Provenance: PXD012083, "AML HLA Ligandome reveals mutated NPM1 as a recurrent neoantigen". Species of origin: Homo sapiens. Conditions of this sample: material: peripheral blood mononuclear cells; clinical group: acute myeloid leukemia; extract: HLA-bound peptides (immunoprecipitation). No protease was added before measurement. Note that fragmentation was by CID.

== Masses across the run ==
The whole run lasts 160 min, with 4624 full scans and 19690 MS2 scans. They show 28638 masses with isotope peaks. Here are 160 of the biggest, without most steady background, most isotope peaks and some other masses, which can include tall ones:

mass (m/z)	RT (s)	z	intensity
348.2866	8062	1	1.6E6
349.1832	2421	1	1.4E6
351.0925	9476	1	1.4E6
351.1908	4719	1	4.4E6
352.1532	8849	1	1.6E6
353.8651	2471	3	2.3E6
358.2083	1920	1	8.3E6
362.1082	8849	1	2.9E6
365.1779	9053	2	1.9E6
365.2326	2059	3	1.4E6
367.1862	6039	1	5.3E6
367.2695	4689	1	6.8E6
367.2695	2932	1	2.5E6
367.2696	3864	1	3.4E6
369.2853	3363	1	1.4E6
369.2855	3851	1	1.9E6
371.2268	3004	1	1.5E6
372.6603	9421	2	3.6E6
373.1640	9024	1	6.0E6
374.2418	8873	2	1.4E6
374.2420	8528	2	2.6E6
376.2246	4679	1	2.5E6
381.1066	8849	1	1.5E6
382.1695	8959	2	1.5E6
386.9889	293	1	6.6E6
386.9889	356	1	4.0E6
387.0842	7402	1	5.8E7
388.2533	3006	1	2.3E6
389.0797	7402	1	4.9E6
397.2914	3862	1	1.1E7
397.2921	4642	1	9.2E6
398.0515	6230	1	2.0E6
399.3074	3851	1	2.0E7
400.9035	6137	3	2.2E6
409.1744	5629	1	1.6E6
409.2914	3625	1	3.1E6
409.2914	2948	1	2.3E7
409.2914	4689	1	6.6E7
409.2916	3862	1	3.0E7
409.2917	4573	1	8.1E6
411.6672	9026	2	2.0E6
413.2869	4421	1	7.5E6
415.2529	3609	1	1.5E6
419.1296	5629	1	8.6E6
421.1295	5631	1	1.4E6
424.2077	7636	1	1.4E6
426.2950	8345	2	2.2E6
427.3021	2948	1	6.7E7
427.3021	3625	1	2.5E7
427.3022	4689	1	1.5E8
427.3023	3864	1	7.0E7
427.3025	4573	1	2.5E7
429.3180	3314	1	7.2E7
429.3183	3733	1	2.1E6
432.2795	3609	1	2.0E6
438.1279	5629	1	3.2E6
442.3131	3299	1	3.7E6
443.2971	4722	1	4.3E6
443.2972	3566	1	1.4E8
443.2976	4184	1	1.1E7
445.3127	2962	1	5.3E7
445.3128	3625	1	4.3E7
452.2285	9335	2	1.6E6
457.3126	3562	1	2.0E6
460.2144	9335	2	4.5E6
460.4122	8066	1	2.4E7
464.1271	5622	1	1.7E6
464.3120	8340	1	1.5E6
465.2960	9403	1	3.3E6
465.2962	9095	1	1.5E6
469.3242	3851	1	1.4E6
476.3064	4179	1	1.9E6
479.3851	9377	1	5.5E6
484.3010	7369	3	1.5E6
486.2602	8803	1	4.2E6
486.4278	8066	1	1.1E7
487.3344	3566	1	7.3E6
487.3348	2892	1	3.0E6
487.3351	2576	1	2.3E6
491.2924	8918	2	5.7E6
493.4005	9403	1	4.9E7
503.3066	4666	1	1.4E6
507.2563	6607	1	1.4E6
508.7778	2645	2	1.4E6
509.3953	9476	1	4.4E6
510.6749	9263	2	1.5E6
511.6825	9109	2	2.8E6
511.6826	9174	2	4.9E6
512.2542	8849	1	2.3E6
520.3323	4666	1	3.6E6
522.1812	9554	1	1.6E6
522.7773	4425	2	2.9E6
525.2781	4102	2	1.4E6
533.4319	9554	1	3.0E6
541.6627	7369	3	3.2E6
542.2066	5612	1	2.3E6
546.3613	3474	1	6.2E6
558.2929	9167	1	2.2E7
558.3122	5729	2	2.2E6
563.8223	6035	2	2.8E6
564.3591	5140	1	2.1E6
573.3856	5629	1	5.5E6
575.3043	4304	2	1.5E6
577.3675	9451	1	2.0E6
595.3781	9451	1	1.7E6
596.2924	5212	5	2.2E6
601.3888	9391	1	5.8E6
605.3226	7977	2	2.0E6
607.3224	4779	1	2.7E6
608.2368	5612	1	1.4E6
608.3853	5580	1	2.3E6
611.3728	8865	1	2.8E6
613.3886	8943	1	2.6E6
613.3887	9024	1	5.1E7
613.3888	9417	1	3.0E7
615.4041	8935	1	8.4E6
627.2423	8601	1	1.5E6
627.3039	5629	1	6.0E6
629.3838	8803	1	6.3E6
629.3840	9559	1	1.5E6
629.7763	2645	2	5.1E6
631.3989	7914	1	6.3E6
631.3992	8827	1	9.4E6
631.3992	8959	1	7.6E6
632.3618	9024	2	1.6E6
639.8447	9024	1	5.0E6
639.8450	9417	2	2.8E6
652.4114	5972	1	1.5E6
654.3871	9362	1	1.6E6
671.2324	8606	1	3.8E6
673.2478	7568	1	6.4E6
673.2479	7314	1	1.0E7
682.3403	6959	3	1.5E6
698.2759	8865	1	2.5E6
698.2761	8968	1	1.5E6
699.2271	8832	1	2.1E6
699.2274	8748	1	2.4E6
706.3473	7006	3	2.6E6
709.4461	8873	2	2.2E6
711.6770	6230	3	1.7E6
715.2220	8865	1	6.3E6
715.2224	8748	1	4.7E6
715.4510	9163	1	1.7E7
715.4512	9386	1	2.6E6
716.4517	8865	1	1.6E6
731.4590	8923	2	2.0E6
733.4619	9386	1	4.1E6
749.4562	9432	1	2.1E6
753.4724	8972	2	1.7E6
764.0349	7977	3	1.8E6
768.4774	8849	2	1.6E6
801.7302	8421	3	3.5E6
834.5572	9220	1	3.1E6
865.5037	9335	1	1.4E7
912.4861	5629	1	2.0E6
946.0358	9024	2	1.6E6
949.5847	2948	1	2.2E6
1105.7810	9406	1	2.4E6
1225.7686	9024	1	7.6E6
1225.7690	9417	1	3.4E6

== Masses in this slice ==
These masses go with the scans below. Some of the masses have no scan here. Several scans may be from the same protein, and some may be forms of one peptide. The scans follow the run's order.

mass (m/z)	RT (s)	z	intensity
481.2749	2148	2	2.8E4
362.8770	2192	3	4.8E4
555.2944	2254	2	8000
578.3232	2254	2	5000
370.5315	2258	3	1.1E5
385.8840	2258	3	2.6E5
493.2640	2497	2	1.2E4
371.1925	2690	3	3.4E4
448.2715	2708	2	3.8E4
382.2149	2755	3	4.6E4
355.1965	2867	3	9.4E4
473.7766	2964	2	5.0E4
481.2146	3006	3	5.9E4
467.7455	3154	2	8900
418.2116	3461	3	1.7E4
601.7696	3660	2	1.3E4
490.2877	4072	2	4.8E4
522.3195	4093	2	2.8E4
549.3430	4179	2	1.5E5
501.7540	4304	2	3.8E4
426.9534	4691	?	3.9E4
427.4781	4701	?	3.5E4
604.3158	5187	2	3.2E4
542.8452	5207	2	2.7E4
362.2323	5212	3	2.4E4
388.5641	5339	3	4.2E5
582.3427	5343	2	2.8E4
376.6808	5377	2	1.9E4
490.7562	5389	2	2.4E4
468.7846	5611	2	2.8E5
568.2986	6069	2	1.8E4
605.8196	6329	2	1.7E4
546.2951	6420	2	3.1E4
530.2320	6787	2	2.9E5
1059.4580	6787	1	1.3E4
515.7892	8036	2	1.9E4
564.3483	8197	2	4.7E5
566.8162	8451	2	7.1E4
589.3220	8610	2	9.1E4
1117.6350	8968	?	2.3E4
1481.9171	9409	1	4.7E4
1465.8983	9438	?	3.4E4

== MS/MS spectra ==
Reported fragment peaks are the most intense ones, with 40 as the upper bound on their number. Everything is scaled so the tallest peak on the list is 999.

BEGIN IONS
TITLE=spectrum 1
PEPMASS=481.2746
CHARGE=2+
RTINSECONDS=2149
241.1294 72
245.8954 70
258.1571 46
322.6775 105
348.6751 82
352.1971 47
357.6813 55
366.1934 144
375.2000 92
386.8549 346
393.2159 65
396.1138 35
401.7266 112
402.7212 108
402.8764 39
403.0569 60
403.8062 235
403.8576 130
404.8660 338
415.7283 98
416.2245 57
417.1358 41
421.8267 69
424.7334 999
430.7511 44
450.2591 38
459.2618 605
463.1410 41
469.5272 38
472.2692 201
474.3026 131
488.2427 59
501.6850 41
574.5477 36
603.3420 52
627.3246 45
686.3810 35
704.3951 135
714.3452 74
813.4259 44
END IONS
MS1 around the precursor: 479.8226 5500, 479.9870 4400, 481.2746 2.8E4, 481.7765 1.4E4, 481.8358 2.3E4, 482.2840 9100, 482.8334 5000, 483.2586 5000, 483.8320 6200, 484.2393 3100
Annotated peaks: 474.30: y4, 603.34: y5 +E, 704.40: y6 +T, 430.75: y7^2 +R, 258.16: b2 +TR, 488.24: b4 +TE, 322.68: b5^2 +R, 366.19: b6^2 +S, 415.73: b7^2 +V, 686.38: y6-H2O, 241.13: b2-NH3, 627.32: b5-NH3, 714.35: b6-NH3, 357.68: b6-NH3^2, 813.43: b7-NH3, 472.27: p-H2O^2
ID: TRTERSVL
Est. probability: 0.99
From: Ribosomal protein S6 kinase alpha-4 (RPS6KA4, O75676)

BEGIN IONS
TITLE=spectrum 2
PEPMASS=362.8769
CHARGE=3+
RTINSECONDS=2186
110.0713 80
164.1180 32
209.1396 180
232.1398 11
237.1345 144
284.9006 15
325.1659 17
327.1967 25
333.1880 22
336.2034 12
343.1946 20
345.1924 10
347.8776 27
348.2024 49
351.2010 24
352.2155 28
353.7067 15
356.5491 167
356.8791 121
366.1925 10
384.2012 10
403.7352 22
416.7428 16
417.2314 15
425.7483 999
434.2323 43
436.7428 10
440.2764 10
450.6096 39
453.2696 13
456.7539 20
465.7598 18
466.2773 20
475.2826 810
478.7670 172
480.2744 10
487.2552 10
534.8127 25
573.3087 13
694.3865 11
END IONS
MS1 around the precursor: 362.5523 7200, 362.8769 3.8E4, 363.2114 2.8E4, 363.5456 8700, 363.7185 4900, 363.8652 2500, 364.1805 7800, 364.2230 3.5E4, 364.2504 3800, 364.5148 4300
Annotated peaks: 232.14: y2 +GR, 333.19: y3 +T, 434.23: y4 +T, 352.22: y6^2 +LR, 425.75: y7^2 +F, 475.28: y8^2 +V, 237.13: b2 +HV, 384.20: b3 +F, 327.20: b5^2 +LR, 456.75: b8^2 +TTG, 573.31: y5-NH3, 416.74: y7-H2O^2, 417.23: y7-NH3^2, 466.28: y8-H2O^2, 366.19: b3-H2O, 209.14: a2, 110.07: immonium H
ID: HVFLRTTGR
Est. probability: 0.99
From: Inositol 1,4,5-trisphosphate-gated calcium channel ITPR1 (ITPR1, Q14643)

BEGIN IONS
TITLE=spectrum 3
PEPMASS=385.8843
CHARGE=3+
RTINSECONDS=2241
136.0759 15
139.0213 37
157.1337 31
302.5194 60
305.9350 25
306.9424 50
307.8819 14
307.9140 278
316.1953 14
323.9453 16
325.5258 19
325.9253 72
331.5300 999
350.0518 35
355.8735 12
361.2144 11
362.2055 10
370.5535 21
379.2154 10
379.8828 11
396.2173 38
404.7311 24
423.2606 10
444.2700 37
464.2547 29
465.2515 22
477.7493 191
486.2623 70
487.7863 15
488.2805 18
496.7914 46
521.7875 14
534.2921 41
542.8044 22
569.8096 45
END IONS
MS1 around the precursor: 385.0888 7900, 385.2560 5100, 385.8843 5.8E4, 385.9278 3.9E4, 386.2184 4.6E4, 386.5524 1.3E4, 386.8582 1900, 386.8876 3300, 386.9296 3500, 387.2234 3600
Annotated peaks: 404.73: y6^2, 486.26: y7^2 +Y, 542.80: y8^2 +L, 362.21: y8^3, 444.27: b7^2, 487.79: b8^2 +S, 396.22: y6-NH3^2, 477.75: y7-NH3^2, 534.29: y8-NH3^2, 157.13: a2, 379.88: p-H2O^3, 136.08: immonium Y
ID: ALYARRRSY
Est. probability: 0.99
From: Bax inhibitor 1 (TMBIM6, P55061)

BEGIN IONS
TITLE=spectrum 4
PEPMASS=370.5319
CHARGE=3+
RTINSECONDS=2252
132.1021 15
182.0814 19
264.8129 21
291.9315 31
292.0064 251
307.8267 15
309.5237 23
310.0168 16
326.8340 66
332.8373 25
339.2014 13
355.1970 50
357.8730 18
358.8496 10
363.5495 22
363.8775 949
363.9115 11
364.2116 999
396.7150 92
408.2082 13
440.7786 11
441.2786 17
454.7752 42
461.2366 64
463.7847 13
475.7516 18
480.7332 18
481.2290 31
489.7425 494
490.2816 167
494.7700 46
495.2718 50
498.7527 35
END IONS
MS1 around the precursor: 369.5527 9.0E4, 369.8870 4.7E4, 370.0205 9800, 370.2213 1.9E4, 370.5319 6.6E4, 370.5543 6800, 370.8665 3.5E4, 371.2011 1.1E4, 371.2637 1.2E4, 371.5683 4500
Annotated peaks: 132.10: y1 +L, 408.21: b3 +NRH, 339.20: b5^2 +LR, 396.72: b6^2 +D, 461.24: b7^2 +E, 489.74: b8^2 +G, 481.23: b8-NH3^2
ID: NRHLRDEGL
Est. probability: 0.99
From: Vesicle-associated membrane protein-associated protein A (VAPA, Q9P0L0)

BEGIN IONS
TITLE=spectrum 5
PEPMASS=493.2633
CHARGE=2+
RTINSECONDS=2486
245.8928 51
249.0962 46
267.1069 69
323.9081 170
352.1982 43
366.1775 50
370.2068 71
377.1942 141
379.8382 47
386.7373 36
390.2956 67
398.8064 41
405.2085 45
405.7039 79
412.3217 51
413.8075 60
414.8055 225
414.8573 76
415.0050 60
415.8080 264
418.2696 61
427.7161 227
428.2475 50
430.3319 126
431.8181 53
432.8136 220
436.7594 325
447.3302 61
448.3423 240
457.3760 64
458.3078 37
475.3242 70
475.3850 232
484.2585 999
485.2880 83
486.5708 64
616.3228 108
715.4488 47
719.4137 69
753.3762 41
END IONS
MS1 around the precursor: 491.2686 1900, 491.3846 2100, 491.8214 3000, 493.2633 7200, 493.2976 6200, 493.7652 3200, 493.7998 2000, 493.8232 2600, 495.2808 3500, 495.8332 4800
Annotated peaks: 370.21: y3 +HTL, 719.41: y6 +VLH, 267.11: b2 +HE, 366.18: b3 +V, 616.32: b5 +LH, 753.38: b6 +H, 377.19: b6^2, 427.72: b7^2 +T, 352.20: y3-H2O, 249.10: b2-H2O, 484.26: p-H2O^2
ID: HEVLHHTL
Est. probability: 0.98
From: eIF-2-alpha kinase GCN2 (EIF2AK4, Q9P2K8)

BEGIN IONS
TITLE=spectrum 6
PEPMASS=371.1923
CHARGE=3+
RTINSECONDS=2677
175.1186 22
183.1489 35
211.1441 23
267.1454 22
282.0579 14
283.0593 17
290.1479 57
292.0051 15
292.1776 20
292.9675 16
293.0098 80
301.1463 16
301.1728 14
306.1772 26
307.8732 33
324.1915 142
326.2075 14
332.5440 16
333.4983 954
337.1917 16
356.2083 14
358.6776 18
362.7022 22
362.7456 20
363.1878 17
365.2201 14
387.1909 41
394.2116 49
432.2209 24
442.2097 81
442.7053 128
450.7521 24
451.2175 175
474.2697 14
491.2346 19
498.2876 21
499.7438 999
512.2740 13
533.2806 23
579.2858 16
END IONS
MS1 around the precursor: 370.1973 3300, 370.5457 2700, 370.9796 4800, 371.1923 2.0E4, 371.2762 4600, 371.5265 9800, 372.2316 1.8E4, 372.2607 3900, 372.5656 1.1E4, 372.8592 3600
Annotated peaks: 175.12: y1 +R, 432.22: y3 +QE, 579.29: y4 +F, 290.15: y4^2, 358.68: y5^2 +H, 387.19: y6^2 +G, 451.22: y7^2 +Q, 301.15: y7^3, 499.74: y8^2 +P, 333.50: y8^3, 211.14: b2 +LP, 533.28: b5 +QGH, 267.15: b5^2, 442.21: y7-H2O^2, 442.71: y7-NH3^2, 491.23: y8-NH3^2, 183.15: a2
ID: LPQGHFQER
Est. probability: 0.99
From: Transcription termination factor 2 (TTF2, Q9UNY4)

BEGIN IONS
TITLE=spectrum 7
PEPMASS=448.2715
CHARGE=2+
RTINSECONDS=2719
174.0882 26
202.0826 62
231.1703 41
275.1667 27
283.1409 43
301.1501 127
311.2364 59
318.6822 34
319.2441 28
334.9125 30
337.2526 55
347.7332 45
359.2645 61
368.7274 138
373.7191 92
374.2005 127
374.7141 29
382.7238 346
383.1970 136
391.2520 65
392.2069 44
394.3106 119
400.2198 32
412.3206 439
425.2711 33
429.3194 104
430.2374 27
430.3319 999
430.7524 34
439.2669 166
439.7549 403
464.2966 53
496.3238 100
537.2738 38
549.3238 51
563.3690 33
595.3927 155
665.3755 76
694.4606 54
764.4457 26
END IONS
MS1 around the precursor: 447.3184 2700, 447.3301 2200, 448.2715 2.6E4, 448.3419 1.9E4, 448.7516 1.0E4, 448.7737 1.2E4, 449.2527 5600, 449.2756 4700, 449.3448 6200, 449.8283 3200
Annotated peaks: 231.17: y2 +VL, 359.26: y3 +K, 496.32: y4 +H, 595.39: y5 +V, 694.46: y6 +V, 347.73: y6^2, 391.25: y7^2 +S, 202.08: b2 +NS, 301.15: b3 +V, 400.22: b4 +V, 537.27: b5 +H, 665.38: b6 +K, 764.45: b7 +V, 382.72: b7^2, 283.14: b3-H2O, 383.20: b4-NH3, 373.72: b7-H2O^2, 174.09: a2, 439.27: p-H2O^2, 439.75: p-NH3^2, 464.30: VVHK internal
ID: NSVVHKVL
Est. probability: 0.99
From: eIF-2-alpha kinase GCN2 (EIF2AK4, Q9P2K8)

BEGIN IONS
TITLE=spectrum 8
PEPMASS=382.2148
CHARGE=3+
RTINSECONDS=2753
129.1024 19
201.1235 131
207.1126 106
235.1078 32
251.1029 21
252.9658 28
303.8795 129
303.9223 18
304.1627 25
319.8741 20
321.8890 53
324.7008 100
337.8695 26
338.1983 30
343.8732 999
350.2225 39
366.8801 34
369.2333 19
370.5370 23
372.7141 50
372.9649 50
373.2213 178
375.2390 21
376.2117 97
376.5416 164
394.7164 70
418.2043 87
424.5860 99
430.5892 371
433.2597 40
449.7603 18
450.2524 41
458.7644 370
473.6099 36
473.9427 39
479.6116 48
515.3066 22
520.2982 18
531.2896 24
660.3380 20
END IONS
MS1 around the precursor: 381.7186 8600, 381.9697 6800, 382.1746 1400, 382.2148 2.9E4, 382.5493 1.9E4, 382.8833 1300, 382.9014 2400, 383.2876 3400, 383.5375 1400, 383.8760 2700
Annotated peaks: 304.16: y2 +ER, 418.20: y3 +N, 531.29: y4 +I, 660.34: y5 +E, 394.72: y6^2 +K, 458.76: y7^2 +K, 515.31: y8^2 +L, 343.87: y8^3, 449.76: y7-H2O^2, 450.25: y7-NH3^2, 201.12: a2, 376.21: p-H2O^3, 376.54: p-NH3^3
ID: DLKKEINER
Est. probability: 0.99
From: INO80 complex subunit B (INO80B, Q9C086)

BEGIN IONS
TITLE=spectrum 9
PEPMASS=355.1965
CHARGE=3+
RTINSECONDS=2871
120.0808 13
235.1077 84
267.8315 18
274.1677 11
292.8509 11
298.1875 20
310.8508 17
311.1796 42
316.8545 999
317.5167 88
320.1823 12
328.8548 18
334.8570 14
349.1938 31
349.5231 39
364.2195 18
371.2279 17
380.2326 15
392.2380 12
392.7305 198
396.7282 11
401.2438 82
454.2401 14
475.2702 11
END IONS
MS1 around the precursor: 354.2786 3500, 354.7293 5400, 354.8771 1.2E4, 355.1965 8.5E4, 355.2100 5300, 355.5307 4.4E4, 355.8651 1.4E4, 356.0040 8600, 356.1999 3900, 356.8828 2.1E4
Annotated peaks: 401.24: y7^2, 267.83: y7^3, 316.85: y8^3 +F, 364.22: y6-NH3^2, 392.24: y7-H2O^2, 392.73: y7-NH3^2, 235.11: a2, 349.19: p-H2O^3, 349.52: p-NH3^3, 120.08: immonium F
ID: DFGSRLRGR
Est. probability: 0.60
From: U4/U6.U5 tri-snRNP-associated protein 1 (SART1, O43290), if the peptide is right

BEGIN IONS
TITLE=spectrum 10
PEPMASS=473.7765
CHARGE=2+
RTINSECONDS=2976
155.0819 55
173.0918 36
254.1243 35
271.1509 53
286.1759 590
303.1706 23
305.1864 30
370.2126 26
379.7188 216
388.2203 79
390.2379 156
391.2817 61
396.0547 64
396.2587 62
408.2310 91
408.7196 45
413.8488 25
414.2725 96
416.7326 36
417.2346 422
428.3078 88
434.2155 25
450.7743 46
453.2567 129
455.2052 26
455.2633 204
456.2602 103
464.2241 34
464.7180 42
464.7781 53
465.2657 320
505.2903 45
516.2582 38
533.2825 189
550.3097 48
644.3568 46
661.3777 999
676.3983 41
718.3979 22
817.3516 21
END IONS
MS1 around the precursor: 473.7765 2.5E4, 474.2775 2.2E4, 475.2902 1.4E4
Annotated peaks: 286.18: y3 +PGL, 414.27: y4 +K, 676.40: y6 +YV, 271.15: b2 +NR, 434.22: b3 +Y, 533.28: b4 +V, 661.38: b5 +K, 379.72: b6^2 +P, 408.23: b7^2 +G, 396.26: y4-H2O, 254.12: b2-NH3, 516.26: b4-NH3, 644.36: b5-NH3, 505.29: a4, 465.27: p-NH3^2, 155.08: PG internal
ID: NRYVKPGL
Est. probability: 0.99
From: Ankyrin repeat domain-containing protein 49 (ANKRD49, Q8WVL7)

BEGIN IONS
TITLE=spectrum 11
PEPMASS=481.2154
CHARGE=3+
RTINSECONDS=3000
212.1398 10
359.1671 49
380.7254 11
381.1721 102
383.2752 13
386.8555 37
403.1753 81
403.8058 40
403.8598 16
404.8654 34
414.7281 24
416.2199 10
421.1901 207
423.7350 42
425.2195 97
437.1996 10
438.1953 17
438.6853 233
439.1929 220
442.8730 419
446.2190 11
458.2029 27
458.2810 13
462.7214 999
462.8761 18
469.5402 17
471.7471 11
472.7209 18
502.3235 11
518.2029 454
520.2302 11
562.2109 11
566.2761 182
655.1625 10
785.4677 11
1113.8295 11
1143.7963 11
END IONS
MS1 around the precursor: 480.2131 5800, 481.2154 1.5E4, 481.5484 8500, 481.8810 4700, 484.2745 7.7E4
Annotated peaks: 566.28: y4, 462.72: y7^2 +SRD, 520.23: y8^2 +D, 442.87: y10^3 +MR, 403.18: b3 +DMR, 518.20: b4 +D, 381.17: b6^2 +SR, 438.69: b7^2 +D, 359.17: RDS internal
ID: DMRDSRDPMYR
Est. probability: 0.90
From: Nuclear receptor coactivator 5 (NCOA5, Q9HCD5)

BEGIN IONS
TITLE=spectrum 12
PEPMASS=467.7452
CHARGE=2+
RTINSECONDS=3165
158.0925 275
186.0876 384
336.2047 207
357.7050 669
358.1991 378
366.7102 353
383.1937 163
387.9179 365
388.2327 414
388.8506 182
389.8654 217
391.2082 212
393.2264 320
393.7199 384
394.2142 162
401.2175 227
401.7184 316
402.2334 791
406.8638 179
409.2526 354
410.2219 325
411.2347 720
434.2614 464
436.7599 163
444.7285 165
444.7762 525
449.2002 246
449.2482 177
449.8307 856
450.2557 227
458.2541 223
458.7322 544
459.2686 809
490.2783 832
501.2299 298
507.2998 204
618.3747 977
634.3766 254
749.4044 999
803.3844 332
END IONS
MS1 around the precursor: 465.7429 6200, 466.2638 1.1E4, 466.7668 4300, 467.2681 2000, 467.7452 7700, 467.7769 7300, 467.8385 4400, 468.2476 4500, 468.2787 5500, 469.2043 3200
Annotated peaks: 434.26: y4, 634.38: y6 +TV, 749.40: y7 +D, 186.09: b2 +NA, 501.23: b5 +DTV, 803.38: b8 +SSK, 401.72: y8-H2O^2, 158.09: a2, 402.23: VSSK internal
ID: NADTVSSKL
Est. probability: 0.80
From: AP-2 complex subunit beta (AP2B1, P63010), if the peptide is right

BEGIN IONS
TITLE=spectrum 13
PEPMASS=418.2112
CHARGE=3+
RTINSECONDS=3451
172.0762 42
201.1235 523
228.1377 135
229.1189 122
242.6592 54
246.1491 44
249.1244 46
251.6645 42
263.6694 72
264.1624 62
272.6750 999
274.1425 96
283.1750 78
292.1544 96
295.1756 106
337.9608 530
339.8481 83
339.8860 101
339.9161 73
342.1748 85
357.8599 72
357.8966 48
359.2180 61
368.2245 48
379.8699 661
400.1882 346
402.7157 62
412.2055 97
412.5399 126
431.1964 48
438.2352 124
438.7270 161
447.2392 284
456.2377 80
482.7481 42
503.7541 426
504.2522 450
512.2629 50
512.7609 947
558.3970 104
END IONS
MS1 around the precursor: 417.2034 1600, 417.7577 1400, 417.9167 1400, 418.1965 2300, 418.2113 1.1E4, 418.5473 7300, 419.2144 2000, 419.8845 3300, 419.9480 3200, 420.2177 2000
Annotated peaks: 272.68: y4^2, 447.24: y7^2 +AYD, 512.76: y8^2 +M, 342.17: y8^3, 379.87: y9^3 +L, 229.12: b2 +DL, 431.20: b4 +MA, 264.16: y4-NH3^2, 402.72: y6-H2O^2, 438.24: y7-H2O^2, 438.73: y7-NH3^2, 503.75: y8-H2O^2, 201.12: a2, 412.21: p-H2O^3, 412.54: p-NH3^3, 504.25: y8-H2O^2+i
ID: DLMAYDRRGR
Est. probability: 0.90
From: Heterogeneous nuclear ribonucleoprotein K (HNRNPK, P61978)

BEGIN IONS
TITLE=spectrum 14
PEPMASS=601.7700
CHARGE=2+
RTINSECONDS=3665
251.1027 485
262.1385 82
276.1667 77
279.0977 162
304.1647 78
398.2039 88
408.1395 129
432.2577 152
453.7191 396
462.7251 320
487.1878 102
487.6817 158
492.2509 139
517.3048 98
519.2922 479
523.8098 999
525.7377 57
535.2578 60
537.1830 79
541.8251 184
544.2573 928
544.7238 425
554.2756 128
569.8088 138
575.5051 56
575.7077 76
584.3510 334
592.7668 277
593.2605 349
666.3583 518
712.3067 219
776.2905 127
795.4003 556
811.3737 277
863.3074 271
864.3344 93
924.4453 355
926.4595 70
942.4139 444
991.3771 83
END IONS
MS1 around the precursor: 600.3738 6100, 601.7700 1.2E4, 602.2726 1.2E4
Annotated peaks: 304.16: y2 +ER, 432.26: y3 +K, 519.29: y4 +S, 666.36: y5 +F, 795.40: y6 +E, 398.20: y6^2, 924.45: y7 +E, 462.73: y7^2, 544.26: y8^2 +Y, 279.10: b2 +DY, 408.14: b3 +E, 537.18: b4 +E, 453.72: y7-H2O^2, 251.10: a2, 592.77: p-H2O^2, 593.26: p-NH3^2
ID: DYEEFSKER
Est. probability: 0.99
From: Caspase-8 (CASP8, Q14790)

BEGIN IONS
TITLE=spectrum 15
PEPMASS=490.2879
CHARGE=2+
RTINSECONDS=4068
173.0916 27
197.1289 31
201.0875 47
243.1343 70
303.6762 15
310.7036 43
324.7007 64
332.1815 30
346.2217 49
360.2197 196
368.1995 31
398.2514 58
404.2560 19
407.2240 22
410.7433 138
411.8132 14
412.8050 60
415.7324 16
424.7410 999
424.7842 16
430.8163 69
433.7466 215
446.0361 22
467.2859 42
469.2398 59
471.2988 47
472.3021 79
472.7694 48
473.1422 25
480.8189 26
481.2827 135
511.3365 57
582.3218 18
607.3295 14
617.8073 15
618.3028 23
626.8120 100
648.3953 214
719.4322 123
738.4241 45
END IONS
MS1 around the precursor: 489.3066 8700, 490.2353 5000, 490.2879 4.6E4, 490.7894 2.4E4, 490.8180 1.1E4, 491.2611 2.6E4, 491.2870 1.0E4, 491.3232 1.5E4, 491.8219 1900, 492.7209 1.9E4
Annotated peaks: 332.18: y3 +AEI, 469.24: y4 +H, 582.32: y5 +I, 738.42: y6 +R, 433.75: y7^2 +Q, 398.25: b3 +LQR, 511.34: b4 +I, 648.40: b5 +H, 324.70: b5^2, 719.43: b6 +A, 360.22: b6^2, 424.74: b7^2 +E, 243.13: y2-H2O, 415.73: b7-H2O^2, 481.28: p-H2O^2, 173.09: AE-CO internal, 201.09: AE internal
ID: LQRIHAEI
Est. probability: 0.99
From: PC4 and SFRS1-interacting protein (PSIP1, O75475)

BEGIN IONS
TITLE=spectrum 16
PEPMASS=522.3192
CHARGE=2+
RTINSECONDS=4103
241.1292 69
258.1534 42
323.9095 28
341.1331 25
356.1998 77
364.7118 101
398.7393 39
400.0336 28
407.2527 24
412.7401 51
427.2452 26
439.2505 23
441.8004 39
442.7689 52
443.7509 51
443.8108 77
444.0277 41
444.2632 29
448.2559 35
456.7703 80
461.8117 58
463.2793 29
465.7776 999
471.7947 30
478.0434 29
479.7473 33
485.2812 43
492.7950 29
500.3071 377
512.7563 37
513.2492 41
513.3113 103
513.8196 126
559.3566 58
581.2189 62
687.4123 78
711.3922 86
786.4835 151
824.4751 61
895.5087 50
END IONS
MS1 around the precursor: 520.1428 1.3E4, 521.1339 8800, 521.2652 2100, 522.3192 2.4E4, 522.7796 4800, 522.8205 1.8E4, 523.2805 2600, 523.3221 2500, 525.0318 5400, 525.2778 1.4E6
Annotated peaks: 559.36: y5, 687.41: y6 +Q, 786.48: y7 +V, 471.79: y8^2 +R, 258.15: b2 +TR, 485.28: b4 +VQ, 364.71: b6^2 +SR, 456.77: b8^2 +LA, 463.28: y8-NH3^2, 241.13: b2-NH3, 711.39: b6-NH3, 356.20: b6-NH3^2, 824.48: b7-NH3, 412.74: b7-NH3^2, 895.51: b8-NH3, 448.26: b8-NH3^2, 513.31: p-H2O^2
ID: TRVQSRLAL
Est. probability: 0.99
From: THO complex subunit 5 (THOC5, Q13769)

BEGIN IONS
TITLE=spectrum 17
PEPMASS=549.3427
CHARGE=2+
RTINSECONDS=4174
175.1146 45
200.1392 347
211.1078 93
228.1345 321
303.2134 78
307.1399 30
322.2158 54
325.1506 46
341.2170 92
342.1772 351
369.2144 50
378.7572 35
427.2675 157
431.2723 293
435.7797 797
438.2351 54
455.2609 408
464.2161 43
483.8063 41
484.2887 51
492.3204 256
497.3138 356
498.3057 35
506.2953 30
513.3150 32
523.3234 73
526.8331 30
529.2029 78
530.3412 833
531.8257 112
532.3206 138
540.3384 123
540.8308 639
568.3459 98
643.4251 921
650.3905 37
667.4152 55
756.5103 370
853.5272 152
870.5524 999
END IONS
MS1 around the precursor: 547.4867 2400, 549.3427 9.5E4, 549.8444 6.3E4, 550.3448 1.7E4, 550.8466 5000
Annotated peaks: 303.21: y2 +KR, 431.27: y3 +Q, 530.34: y4 +V, 643.43: y5 +I, 322.22: y5^2, 756.51: y6 +L, 378.76: y6^2, 870.55: y7 +N, 435.78: y7^2, 492.32: y8^2 +I, 228.13: b2 +NI, 342.18: b3 +N, 455.26: b4 +L, 568.35: b5 +I, 667.42: b6 +V, 513.32: y4-NH3, 853.53: y7-NH3, 427.27: y7-NH3^2, 483.81: y8-NH3^2, 211.11: b2-NH3, 325.15: b3-NH3, 438.24: b4-NH3, 650.39: b6-NH3, 200.14: a2, 540.34: p-H2O^2, 540.83: p-NH3^2, 341.22: INL internal
ID: NINLIVQKR
Est. probability: 0.99
From: AP-2 complex subunit beta (AP2B1, P63010) (or a close relative)

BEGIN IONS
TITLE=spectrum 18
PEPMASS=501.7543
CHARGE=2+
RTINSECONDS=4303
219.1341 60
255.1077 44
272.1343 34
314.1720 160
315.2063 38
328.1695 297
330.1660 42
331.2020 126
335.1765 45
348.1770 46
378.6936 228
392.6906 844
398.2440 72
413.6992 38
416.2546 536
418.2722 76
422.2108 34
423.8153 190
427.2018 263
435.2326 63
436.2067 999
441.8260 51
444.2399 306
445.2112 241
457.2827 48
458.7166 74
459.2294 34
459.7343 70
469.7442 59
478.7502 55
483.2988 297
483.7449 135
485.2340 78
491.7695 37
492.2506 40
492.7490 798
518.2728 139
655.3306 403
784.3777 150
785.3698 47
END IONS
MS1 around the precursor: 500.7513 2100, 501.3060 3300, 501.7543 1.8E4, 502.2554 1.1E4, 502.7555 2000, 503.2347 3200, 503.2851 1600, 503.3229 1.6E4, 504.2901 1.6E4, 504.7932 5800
Annotated peaks: 219.13: y2 +SI, 348.18: y3 +E, 485.23: y4 +H, 444.24: y7^2 +RVF, 272.13: b2 +DR, 518.27: b4 +VF, 655.33: b5 +H, 328.17: b5^2, 784.38: b6 +E, 392.69: b6^2, 436.21: b7^2 +S, 330.17: y3-H2O, 435.23: y7-H2O^2, 255.11: b2-NH3, 427.20: b7-H2O^2, 492.75: p-H2O^2
ID: DRVFHESI
Est. probability: 0.99
From: Inositol 1,4,5-trisphosphate-gated calcium channel ITPR1 (ITPR1, Q14643)

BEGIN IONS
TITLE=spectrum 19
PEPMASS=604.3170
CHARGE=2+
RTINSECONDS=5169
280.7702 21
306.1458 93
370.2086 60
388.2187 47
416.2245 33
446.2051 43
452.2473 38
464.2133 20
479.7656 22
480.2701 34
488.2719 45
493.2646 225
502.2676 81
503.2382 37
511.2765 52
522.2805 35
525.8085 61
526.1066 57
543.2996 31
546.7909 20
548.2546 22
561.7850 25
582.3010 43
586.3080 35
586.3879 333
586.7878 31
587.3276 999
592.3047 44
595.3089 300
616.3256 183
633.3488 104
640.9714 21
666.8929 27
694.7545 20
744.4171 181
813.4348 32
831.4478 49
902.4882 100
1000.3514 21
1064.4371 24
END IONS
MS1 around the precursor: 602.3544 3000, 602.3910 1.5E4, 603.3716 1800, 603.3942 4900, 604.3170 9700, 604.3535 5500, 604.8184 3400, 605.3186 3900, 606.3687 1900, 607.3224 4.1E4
Annotated peaks: 306.15: y2 +TW, 464.21: y4 +SA, 592.30: y5 +K, 503.24: b4, 616.33: b5 +I, 744.42: b6 +K, 831.45: b7 +S, 416.22: b7^2, 902.49: b8 +A, 502.27: b9^2 +T, 446.21: y4-H2O, 813.43: b7-H2O, 493.26: b9-H2O^2, 595.31: p-H2O^2, 388.22: KSAT internal
ID: RTMNIKSATW
Est. probability: 0.99
From: Hypoxia-inducible factor 1-alpha (HIF1A, Q16665)

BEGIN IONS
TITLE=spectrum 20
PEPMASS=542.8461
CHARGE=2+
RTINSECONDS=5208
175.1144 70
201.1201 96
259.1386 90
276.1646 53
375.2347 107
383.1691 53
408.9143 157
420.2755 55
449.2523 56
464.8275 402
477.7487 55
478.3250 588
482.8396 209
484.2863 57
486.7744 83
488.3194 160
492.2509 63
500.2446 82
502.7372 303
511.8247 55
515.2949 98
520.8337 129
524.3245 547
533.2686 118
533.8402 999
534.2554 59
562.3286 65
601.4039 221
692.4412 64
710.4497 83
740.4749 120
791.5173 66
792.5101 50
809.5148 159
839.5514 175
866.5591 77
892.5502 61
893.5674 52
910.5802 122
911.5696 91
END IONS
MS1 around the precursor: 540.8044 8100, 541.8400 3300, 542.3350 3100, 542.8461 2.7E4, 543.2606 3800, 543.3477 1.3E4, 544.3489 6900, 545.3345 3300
Annotated peaks: 276.16: y2 +TR, 375.23: y3 +V, 488.32: y4 +L, 601.40: y5 +L, 478.33: y8^2 +VVR, 484.29: b4, 710.45: b6 +LL, 809.51: b7 +V, 910.58: b8 +T, 259.14: y2-NH3, 740.47: y6-NH3, 839.55: y7-NH3, 420.28: y7-NH3^2, 692.44: b6-H2O, 791.52: b7-H2O, 792.51: b7-NH3, 892.55: b8-H2O, 201.12: a2, 533.84: p-H2O^2
ID: EVVRLLVTR
Est. probability: 0.99
From: Tax1-binding protein 3 (TAX1BP3, O14907)

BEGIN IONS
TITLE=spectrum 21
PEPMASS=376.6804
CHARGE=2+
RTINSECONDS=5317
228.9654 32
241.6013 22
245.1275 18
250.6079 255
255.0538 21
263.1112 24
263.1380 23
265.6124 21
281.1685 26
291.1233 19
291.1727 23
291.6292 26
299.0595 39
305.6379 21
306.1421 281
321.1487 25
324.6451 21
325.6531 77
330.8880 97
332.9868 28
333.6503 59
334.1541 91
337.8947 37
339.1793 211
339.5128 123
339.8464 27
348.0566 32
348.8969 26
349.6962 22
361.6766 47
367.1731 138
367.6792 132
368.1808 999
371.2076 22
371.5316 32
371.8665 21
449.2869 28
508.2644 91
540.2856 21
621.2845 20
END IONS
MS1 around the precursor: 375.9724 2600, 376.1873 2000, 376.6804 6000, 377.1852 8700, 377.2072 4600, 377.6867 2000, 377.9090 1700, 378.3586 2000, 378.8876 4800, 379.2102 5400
Annotated peaks: none
ID: unknown

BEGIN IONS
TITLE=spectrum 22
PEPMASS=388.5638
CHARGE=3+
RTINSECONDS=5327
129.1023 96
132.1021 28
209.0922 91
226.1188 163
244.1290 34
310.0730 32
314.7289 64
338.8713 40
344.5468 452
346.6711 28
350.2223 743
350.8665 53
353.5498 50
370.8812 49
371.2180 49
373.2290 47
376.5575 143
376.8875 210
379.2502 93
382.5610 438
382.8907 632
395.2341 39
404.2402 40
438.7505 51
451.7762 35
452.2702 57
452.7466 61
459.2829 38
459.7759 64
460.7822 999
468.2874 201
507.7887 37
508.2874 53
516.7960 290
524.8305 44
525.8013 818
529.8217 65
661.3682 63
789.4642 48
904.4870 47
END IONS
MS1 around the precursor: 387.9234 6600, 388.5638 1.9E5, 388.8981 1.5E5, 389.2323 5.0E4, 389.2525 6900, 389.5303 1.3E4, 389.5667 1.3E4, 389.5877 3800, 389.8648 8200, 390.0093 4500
Annotated peaks: 132.10: y1 +L, 314.73: y5^2, 379.25: y6^2 +E, 460.78: y7^2 +Y, 524.83: y8^2 +K, 350.22: y8^3, 244.13: b2 +DK, 346.67: b5^2 +YER, 904.49: b7 +LV, 452.75: b7^2, 516.80: b8^2 +K, 451.78: y7-H2O^2, 452.27: y7-NH3^2, 226.12: b2-H2O, 507.79: b8-H2O^2, 508.29: b8-NH3^2, 382.56: p-H2O^3, 382.89: p-NH3^3
ID: DKYERLVKL
Est. probability: 0.95
Competing matches: KDYERKVIL, 0.05
More than one sequence is compatible with the scan.
From: Translin-associated protein X (TSNAX, Q99598)

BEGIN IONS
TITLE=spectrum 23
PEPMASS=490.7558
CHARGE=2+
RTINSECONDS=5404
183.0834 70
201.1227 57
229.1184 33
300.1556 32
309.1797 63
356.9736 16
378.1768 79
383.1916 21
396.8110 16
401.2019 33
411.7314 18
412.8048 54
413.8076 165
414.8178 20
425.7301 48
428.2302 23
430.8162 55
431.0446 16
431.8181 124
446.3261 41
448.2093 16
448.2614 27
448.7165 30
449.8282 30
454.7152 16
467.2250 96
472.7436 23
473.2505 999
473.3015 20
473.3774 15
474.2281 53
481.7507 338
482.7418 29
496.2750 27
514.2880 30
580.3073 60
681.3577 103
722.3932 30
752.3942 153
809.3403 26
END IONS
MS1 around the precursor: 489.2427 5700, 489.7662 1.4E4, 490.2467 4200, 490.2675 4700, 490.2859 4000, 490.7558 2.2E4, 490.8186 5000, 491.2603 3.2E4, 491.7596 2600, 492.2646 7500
Annotated peaks: 467.23: y3 +YER, 580.31: y4 +I, 681.36: y5 +T, 752.39: y6 +A, 229.12: b2 +DL, 300.16: b3 +A, 401.20: b4 +T, 514.29: b5 +I, 383.19: b4-H2O, 496.28: b5-H2O, 201.12: a2, 481.75: p-H2O^2
ID: DLATIYER
Est. probability: 0.99
From: V-type proton ATPase subunit B, kidney isoform (ATP6V1B1, P15313) (or a close relative)

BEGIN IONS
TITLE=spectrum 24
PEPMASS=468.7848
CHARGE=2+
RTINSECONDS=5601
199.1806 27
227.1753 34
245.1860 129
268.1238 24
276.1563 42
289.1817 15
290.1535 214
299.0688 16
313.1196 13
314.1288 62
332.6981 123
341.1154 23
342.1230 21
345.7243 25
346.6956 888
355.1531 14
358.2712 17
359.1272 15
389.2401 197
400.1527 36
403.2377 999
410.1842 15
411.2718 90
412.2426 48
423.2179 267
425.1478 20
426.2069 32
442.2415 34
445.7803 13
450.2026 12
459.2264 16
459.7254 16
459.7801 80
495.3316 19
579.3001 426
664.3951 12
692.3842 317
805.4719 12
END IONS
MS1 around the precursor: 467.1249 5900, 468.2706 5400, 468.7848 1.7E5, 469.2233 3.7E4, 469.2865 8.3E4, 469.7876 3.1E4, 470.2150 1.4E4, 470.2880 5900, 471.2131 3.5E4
Annotated peaks: 245.19: y2 +LL, 358.27: y3 +I, 495.33: y4 +H, 411.27: y7^2 +RVA, 442.24: b4, 579.30: b5 +H, 290.15: b5^2, 692.38: b6 +I, 346.70: b6^2, 805.47: b7 +L, 403.24: b7^2, 227.18: y2-H2O, 459.78: p-H2O^2
ID: DRVAHILL
Est. probability: 0.99
From: Vacuolar protein sorting-associated protein 16 homolog (VPS16, Q9H269)

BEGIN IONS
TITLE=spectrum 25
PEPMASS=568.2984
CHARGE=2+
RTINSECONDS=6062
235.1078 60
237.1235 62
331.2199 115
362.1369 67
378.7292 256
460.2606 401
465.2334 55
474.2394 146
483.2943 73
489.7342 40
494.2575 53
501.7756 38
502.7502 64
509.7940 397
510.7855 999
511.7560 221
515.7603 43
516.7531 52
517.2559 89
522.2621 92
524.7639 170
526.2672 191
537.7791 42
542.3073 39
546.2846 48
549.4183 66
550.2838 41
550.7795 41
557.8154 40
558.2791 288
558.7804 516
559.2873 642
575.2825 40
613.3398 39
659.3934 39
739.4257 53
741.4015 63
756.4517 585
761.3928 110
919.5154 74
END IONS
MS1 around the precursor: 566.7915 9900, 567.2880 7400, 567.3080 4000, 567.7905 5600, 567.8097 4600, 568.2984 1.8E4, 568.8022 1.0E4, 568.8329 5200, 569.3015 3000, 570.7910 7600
Annotated peaks: 659.39: y5, 756.45: y6 +P, 378.73: y6^2, 919.52: y7 +Y, 460.26: y7^2, 510.79: y8^2 +T, 761.39: b6, 474.24: b7^2 +W, 502.75: b8^2 +G, 739.43: y6-NH3, 501.78: y8-H2O^2, 362.14: b3-H2O, 465.23: b7-H2O^2, 559.29: p-H2O^2
ID: DTYPRKWGL
Est. probability: 0.99
From: H/ACA ribonucleoprotein complex subunit DKC1 (DKC1, O60832)

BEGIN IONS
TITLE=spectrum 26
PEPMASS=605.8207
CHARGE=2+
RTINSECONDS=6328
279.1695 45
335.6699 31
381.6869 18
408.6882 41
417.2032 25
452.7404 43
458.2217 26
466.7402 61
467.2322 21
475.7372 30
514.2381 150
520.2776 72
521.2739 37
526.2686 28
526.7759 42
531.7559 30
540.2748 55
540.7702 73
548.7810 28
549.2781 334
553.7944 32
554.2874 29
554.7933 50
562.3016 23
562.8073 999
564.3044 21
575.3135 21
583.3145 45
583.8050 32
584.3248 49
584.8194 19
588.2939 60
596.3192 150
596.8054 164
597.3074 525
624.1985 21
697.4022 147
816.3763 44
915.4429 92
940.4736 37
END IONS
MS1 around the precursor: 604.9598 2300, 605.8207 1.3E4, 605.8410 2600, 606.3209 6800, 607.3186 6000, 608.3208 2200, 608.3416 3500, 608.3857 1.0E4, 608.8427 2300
Annotated peaks: 279.17: y2 +FL, 697.40: y5 +RYV, 940.47: y7 +QD, 514.24: b4, 335.67: b5^2 +R, 417.20: b6^2 +Y, 466.74: b7^2 +V, 540.27: b8^2 +F, 816.38: b6-NH3, 408.69: b6-NH3^2, 915.44: b7-NH3, 458.22: b7-NH3^2, 531.76: b8-NH3^2, 596.81: p-H2O^2, 597.31: p-NH3^2
ID: NRQDRYVFL
Est. probability: 0.99
From: CDP-diacylglycerol--glycerol-3-phosphate 3-phosphatidyltransferase, mitochondrial (PGS1, Q32NB8)

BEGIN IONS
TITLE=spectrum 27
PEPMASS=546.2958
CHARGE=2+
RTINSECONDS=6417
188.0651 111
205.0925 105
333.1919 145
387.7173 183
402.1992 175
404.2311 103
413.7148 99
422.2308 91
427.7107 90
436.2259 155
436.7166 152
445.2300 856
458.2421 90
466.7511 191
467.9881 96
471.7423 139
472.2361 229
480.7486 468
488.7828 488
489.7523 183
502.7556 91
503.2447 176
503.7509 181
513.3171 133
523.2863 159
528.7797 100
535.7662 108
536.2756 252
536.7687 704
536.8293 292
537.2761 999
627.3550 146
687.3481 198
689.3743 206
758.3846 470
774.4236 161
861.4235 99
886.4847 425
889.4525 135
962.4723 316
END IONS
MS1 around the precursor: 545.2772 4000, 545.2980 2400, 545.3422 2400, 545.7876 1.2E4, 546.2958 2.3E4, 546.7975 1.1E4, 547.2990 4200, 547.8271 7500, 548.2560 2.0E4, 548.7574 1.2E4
Annotated peaks: 488.78: y8^2, 513.32: b4, 627.36: b5 +N, 774.42: b6 +F, 387.72: b6^2, 889.45: b7 +D, 445.23: b7^2, 480.75: b8^2 +A, 436.23: b7-H2O^2, 436.72: b7-NH3^2, 471.74: b8-H2O^2, 472.24: b8-NH3^2
ID: DRKINFDAL
Est. probability: 0.99
From: Bax inhibitor 1 (TMBIM6, P55061)
Looks chimeric with: KTGDWVAKW/2 at m/z 545.79, with 333.19: y2, 402.20: b4, 404.23: y3, 687.35: b6, 689.37: y5, 758.38: b7, 861.42: y7, 962.47: y8

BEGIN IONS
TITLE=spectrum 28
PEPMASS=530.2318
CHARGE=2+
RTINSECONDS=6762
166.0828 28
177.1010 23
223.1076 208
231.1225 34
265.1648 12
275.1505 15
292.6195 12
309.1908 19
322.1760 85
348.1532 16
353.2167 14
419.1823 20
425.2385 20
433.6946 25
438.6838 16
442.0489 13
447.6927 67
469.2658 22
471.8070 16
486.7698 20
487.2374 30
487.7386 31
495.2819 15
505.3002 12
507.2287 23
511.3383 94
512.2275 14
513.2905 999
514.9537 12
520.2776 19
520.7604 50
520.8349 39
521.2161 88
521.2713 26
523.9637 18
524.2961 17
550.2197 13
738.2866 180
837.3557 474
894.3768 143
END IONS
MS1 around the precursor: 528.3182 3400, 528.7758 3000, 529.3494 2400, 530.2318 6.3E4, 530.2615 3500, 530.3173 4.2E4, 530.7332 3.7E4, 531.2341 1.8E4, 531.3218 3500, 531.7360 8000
Annotated peaks: 223.11: y2 +GF, 322.18: y3 +V, 550.22: b4, 738.29: b6 +GM, 837.36: b7 +V, 419.18: b7^2, 894.38: b8 +G, 447.69: b8^2, 438.68: b8-H2O^2
ID: DRYDGMVGF
Est. probability: 0.99
From: Heterogeneous nuclear ribonucleoprotein K (HNRNPK, P61978)

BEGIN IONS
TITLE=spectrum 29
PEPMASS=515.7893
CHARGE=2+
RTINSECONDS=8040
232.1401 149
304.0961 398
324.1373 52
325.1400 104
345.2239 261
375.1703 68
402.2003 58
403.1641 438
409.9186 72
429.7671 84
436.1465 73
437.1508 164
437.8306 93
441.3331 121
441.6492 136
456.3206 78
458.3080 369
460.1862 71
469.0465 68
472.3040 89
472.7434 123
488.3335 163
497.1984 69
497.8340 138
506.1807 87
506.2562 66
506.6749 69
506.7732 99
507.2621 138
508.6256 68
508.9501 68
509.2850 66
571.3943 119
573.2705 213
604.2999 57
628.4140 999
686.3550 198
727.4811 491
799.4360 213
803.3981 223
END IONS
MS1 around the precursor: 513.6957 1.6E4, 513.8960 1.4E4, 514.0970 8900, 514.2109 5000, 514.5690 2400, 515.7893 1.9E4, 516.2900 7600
Annotated peaks: 232.14: y2 +GR, 345.22: y3 +I, 458.31: y4 +I, 571.39: y5 +L, 628.41: y6 +G, 727.48: y7 +V, 429.77: y8^2 +M, 304.10: b3 +DGM, 403.16: b4 +V, 460.19: b5 +G, 573.27: b6 +L, 686.36: b7 +I, 799.44: b8 +I, 375.17: a4
ID: DGMVGLIIGR
Est. probability: 0.99
From: Far upstream element-binding protein 2 (KHSRP, Q92945)

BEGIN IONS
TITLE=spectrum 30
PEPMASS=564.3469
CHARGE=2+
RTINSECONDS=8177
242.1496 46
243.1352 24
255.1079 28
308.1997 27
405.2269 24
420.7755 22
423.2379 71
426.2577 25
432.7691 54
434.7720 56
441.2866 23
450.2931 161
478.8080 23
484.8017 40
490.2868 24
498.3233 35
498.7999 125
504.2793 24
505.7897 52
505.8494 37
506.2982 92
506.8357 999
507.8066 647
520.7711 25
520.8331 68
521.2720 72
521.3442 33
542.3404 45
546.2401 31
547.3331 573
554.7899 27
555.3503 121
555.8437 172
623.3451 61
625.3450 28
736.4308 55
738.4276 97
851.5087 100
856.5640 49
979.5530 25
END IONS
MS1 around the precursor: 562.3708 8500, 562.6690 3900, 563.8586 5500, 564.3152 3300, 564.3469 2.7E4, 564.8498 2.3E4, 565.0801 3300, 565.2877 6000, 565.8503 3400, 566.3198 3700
Annotated peaks: 856.56: y7, 506.84: y8^2 +R, 434.77: b7^2, 498.80: b8^2 +Q, 242.15: y2-H2O, 243.14: y2-NH3, 498.32: y8-NH3^2, 255.11: b2-NH3, 625.35: b5-NH3, 738.43: b6-NH3, 851.51: b7-NH3, 426.26: b7-NH3^2, 979.55: b8-NH3, 490.29: b8-NH3^2, 555.35: p-H2O^2, 555.84: p-NH3^2
ID: DRLRTLLQL
Est. probability: 0.99
From: DNA-directed RNA polymerase I subunit RPA1 (POLR1A, O95602)

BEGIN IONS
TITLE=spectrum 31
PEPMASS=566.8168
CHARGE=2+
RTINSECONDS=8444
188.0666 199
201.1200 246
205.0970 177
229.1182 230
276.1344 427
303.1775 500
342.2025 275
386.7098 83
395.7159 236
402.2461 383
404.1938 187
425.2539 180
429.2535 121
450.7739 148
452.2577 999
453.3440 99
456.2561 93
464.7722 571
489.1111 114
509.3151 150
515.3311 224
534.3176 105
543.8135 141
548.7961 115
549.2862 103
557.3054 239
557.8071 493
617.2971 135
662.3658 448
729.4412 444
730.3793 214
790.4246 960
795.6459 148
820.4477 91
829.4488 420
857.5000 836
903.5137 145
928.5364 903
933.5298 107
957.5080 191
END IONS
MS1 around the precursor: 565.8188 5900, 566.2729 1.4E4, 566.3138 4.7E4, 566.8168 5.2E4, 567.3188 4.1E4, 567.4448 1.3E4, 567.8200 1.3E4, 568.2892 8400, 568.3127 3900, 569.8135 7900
Annotated peaks: 205.10: y1 +W, 276.13: y2 +A, 404.19: y3 +Q, 820.45: y6 +RFI, 933.53: y7 +L, 729.44: b6, 857.50: b7 +Q, 429.25: b7^2, 928.54: b8 +A, 464.77: b8^2, 452.26: b4-NH3, 456.26: b8-NH3^2, 557.81: p-H2O^2
ID: AQLRFIQAW
Est. probability: 0.99
From: Fermitin family homolog 3 (FERMT3, Q86UX7)
Looks chimeric with: DLIQM(+15.99)LVQR/2 at m/z 566.31, with 229.12: b2, 303.18: y2, 342.20: b3, 402.25: y3, 515.33: y4, 617.30: b5, 662.37: y5, 730.38: b6, 790.42: y6, 829.45: b7, 903.51: y7, 957.51: b8

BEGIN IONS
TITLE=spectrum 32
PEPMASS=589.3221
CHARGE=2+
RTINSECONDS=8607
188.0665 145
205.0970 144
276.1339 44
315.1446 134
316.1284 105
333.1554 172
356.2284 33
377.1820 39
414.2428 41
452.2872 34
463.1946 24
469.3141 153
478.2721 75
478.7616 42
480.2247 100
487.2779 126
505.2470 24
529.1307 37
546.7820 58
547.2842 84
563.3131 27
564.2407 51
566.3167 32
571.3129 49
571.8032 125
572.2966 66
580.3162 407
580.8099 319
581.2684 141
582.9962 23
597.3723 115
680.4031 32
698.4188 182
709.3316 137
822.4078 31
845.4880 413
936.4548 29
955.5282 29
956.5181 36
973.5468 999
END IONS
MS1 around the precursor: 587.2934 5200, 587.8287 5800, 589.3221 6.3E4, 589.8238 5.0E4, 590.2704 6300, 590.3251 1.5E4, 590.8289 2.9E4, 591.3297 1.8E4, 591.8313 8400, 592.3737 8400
Annotated peaks: 205.10: y1 +W, 333.16: y2 +Q, 480.22: y3 +F, 581.27: y4 +T, 709.33: y5 +Q, 822.41: y6 +L, 936.45: y7 +N, 356.23: b3 +KLN, 469.31: b4 +L, 597.37: b5 +Q, 698.42: b6 +T, 845.49: b7 +F, 973.55: b8 +Q, 487.28: b8^2, 315.14: y2-H2O, 316.13: y2-NH3, 463.19: y3-NH3, 564.24: y4-NH3, 452.29: b4-NH3, 680.40: b6-H2O, 414.24: b7-H2O^2, 955.53: b8-H2O, 956.52: b8-NH3, 478.27: b8-H2O^2, 478.76: b8-NH3^2, 580.32: p-H2O^2, 580.81: p-NH3^2, 276.13: FQ internal, 377.18: QTF internal
ID: KLNLQTFQW
Est. probability: 0.99
From: Kelch domain-containing protein 10 (KLHDC10, Q6PID8)

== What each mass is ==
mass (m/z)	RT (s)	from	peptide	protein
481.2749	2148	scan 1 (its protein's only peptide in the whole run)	TRTERSVL	RPS6KA4 (rests on one peptide)
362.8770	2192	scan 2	HVFLRTTGR	ITPR1
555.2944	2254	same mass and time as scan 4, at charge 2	NRHLRDEGL	VAPA
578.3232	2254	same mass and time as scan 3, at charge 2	ALYARRRSY	TMBIM6
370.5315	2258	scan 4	NRHLRDEGL	VAPA
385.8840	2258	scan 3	ALYARRRSY	TMBIM6
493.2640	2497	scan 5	HEVLHHTL	EIF2AK4
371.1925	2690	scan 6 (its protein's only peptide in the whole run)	LPQGHFQER	TTF2 (rests on one peptide)
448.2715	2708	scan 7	NSVVHKVL	EIF2AK4
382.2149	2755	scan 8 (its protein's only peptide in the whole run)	DLKKEINER	INO80B (rests on one peptide)
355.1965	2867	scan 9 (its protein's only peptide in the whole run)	DFGSRLRGR (uncertain)	SART1, if the peptide is right (rests on one peptide)
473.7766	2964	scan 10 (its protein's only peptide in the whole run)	NRYVKPGL	ANKRD49 (rests on one peptide)
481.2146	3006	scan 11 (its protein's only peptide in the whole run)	DMRDSRDPMYR	NCOA5 (rests on one peptide)
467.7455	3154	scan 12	NADTVSSKL (uncertain)	AP2B1, if the peptide is right
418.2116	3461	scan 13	DLMAYDRRGR	HNRNPK
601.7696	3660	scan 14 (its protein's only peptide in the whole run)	DYEEFSKER	CASP8 (rests on one peptide)
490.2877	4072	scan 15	LQRIHAEI	PSIP1
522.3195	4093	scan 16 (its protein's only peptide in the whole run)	TRVQSRLAL	THOC5 (rests on one peptide)
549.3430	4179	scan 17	NINLIVQKR	AP2B1 (or a close relative)
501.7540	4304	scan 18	DRVFHESI	ITPR1
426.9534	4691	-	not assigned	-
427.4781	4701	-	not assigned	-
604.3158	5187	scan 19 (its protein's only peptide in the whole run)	RTMNIKSATW	HIF1A (rests on one peptide)
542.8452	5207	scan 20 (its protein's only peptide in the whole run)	EVVRLLVTR	TAX1BP3 (rests on one peptide)
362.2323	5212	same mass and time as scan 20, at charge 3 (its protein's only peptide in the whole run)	EVVRLLVTR	TAX1BP3 (rests on one peptide)
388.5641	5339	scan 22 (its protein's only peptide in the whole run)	DKYERLVKL	TSNAX (rests on one peptide)
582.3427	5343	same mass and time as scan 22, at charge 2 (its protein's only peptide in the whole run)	DKYERLVKL	TSNAX (rests on one peptide)
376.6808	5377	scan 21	not assigned	-
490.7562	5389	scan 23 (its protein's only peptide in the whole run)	DLATIYER	ATP6V1B1 (or a close relative) (rests on one peptide)
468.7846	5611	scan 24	DRVAHILL	VPS16
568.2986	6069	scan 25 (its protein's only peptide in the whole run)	DTYPRKWGL	DKC1 (rests on one peptide)
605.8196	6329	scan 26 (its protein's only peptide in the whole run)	NRQDRYVFL	PGS1 (rests on one peptide)
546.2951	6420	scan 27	DRKINFDAL	TMBIM6
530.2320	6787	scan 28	DRYDGMVGF	HNRNPK
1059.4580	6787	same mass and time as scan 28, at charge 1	DRYDGMVGF	HNRNPK
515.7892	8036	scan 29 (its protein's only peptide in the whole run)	DGMVGLIIGR	KHSRP (rests on one peptide)
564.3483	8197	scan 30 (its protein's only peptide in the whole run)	DRLRTLLQL	POLR1A (rests on one peptide)
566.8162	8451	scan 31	AQLRFIQAW	FERMT3
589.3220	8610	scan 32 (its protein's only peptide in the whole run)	KLNLQTFQW	KLHDC10 (rests on one peptide)
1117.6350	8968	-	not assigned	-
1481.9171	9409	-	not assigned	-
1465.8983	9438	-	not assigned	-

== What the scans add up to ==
- Scans 2 and 18: 2 peptides of Inositol 1,4,5-trisphosphate-gated calcium channel ITPR1 (ITPR1, Q14643). These scans cover residues 261-269 and 1826-1833 of its 2758 residues.
- Scans 3 and 27: 2 peptides of Bax inhibitor 1 (TMBIM6, P55061). These scans cover residues 5-13 and 132-140 of its 237 residues.
- Scans 5 and 7: 2 peptides of eIF-2-alpha kinase GCN2 (EIF2AK4, Q9P2K8). These scans cover residues 419-426 and 1012-1019 of its 1649 residues.
- Scans 13 and 28: 2 peptides of Heterogeneous nuclear ribonucleoprotein K (HNRNPK, P61978). These scans cover residues 319-328 and 331-339 of its 463 residues.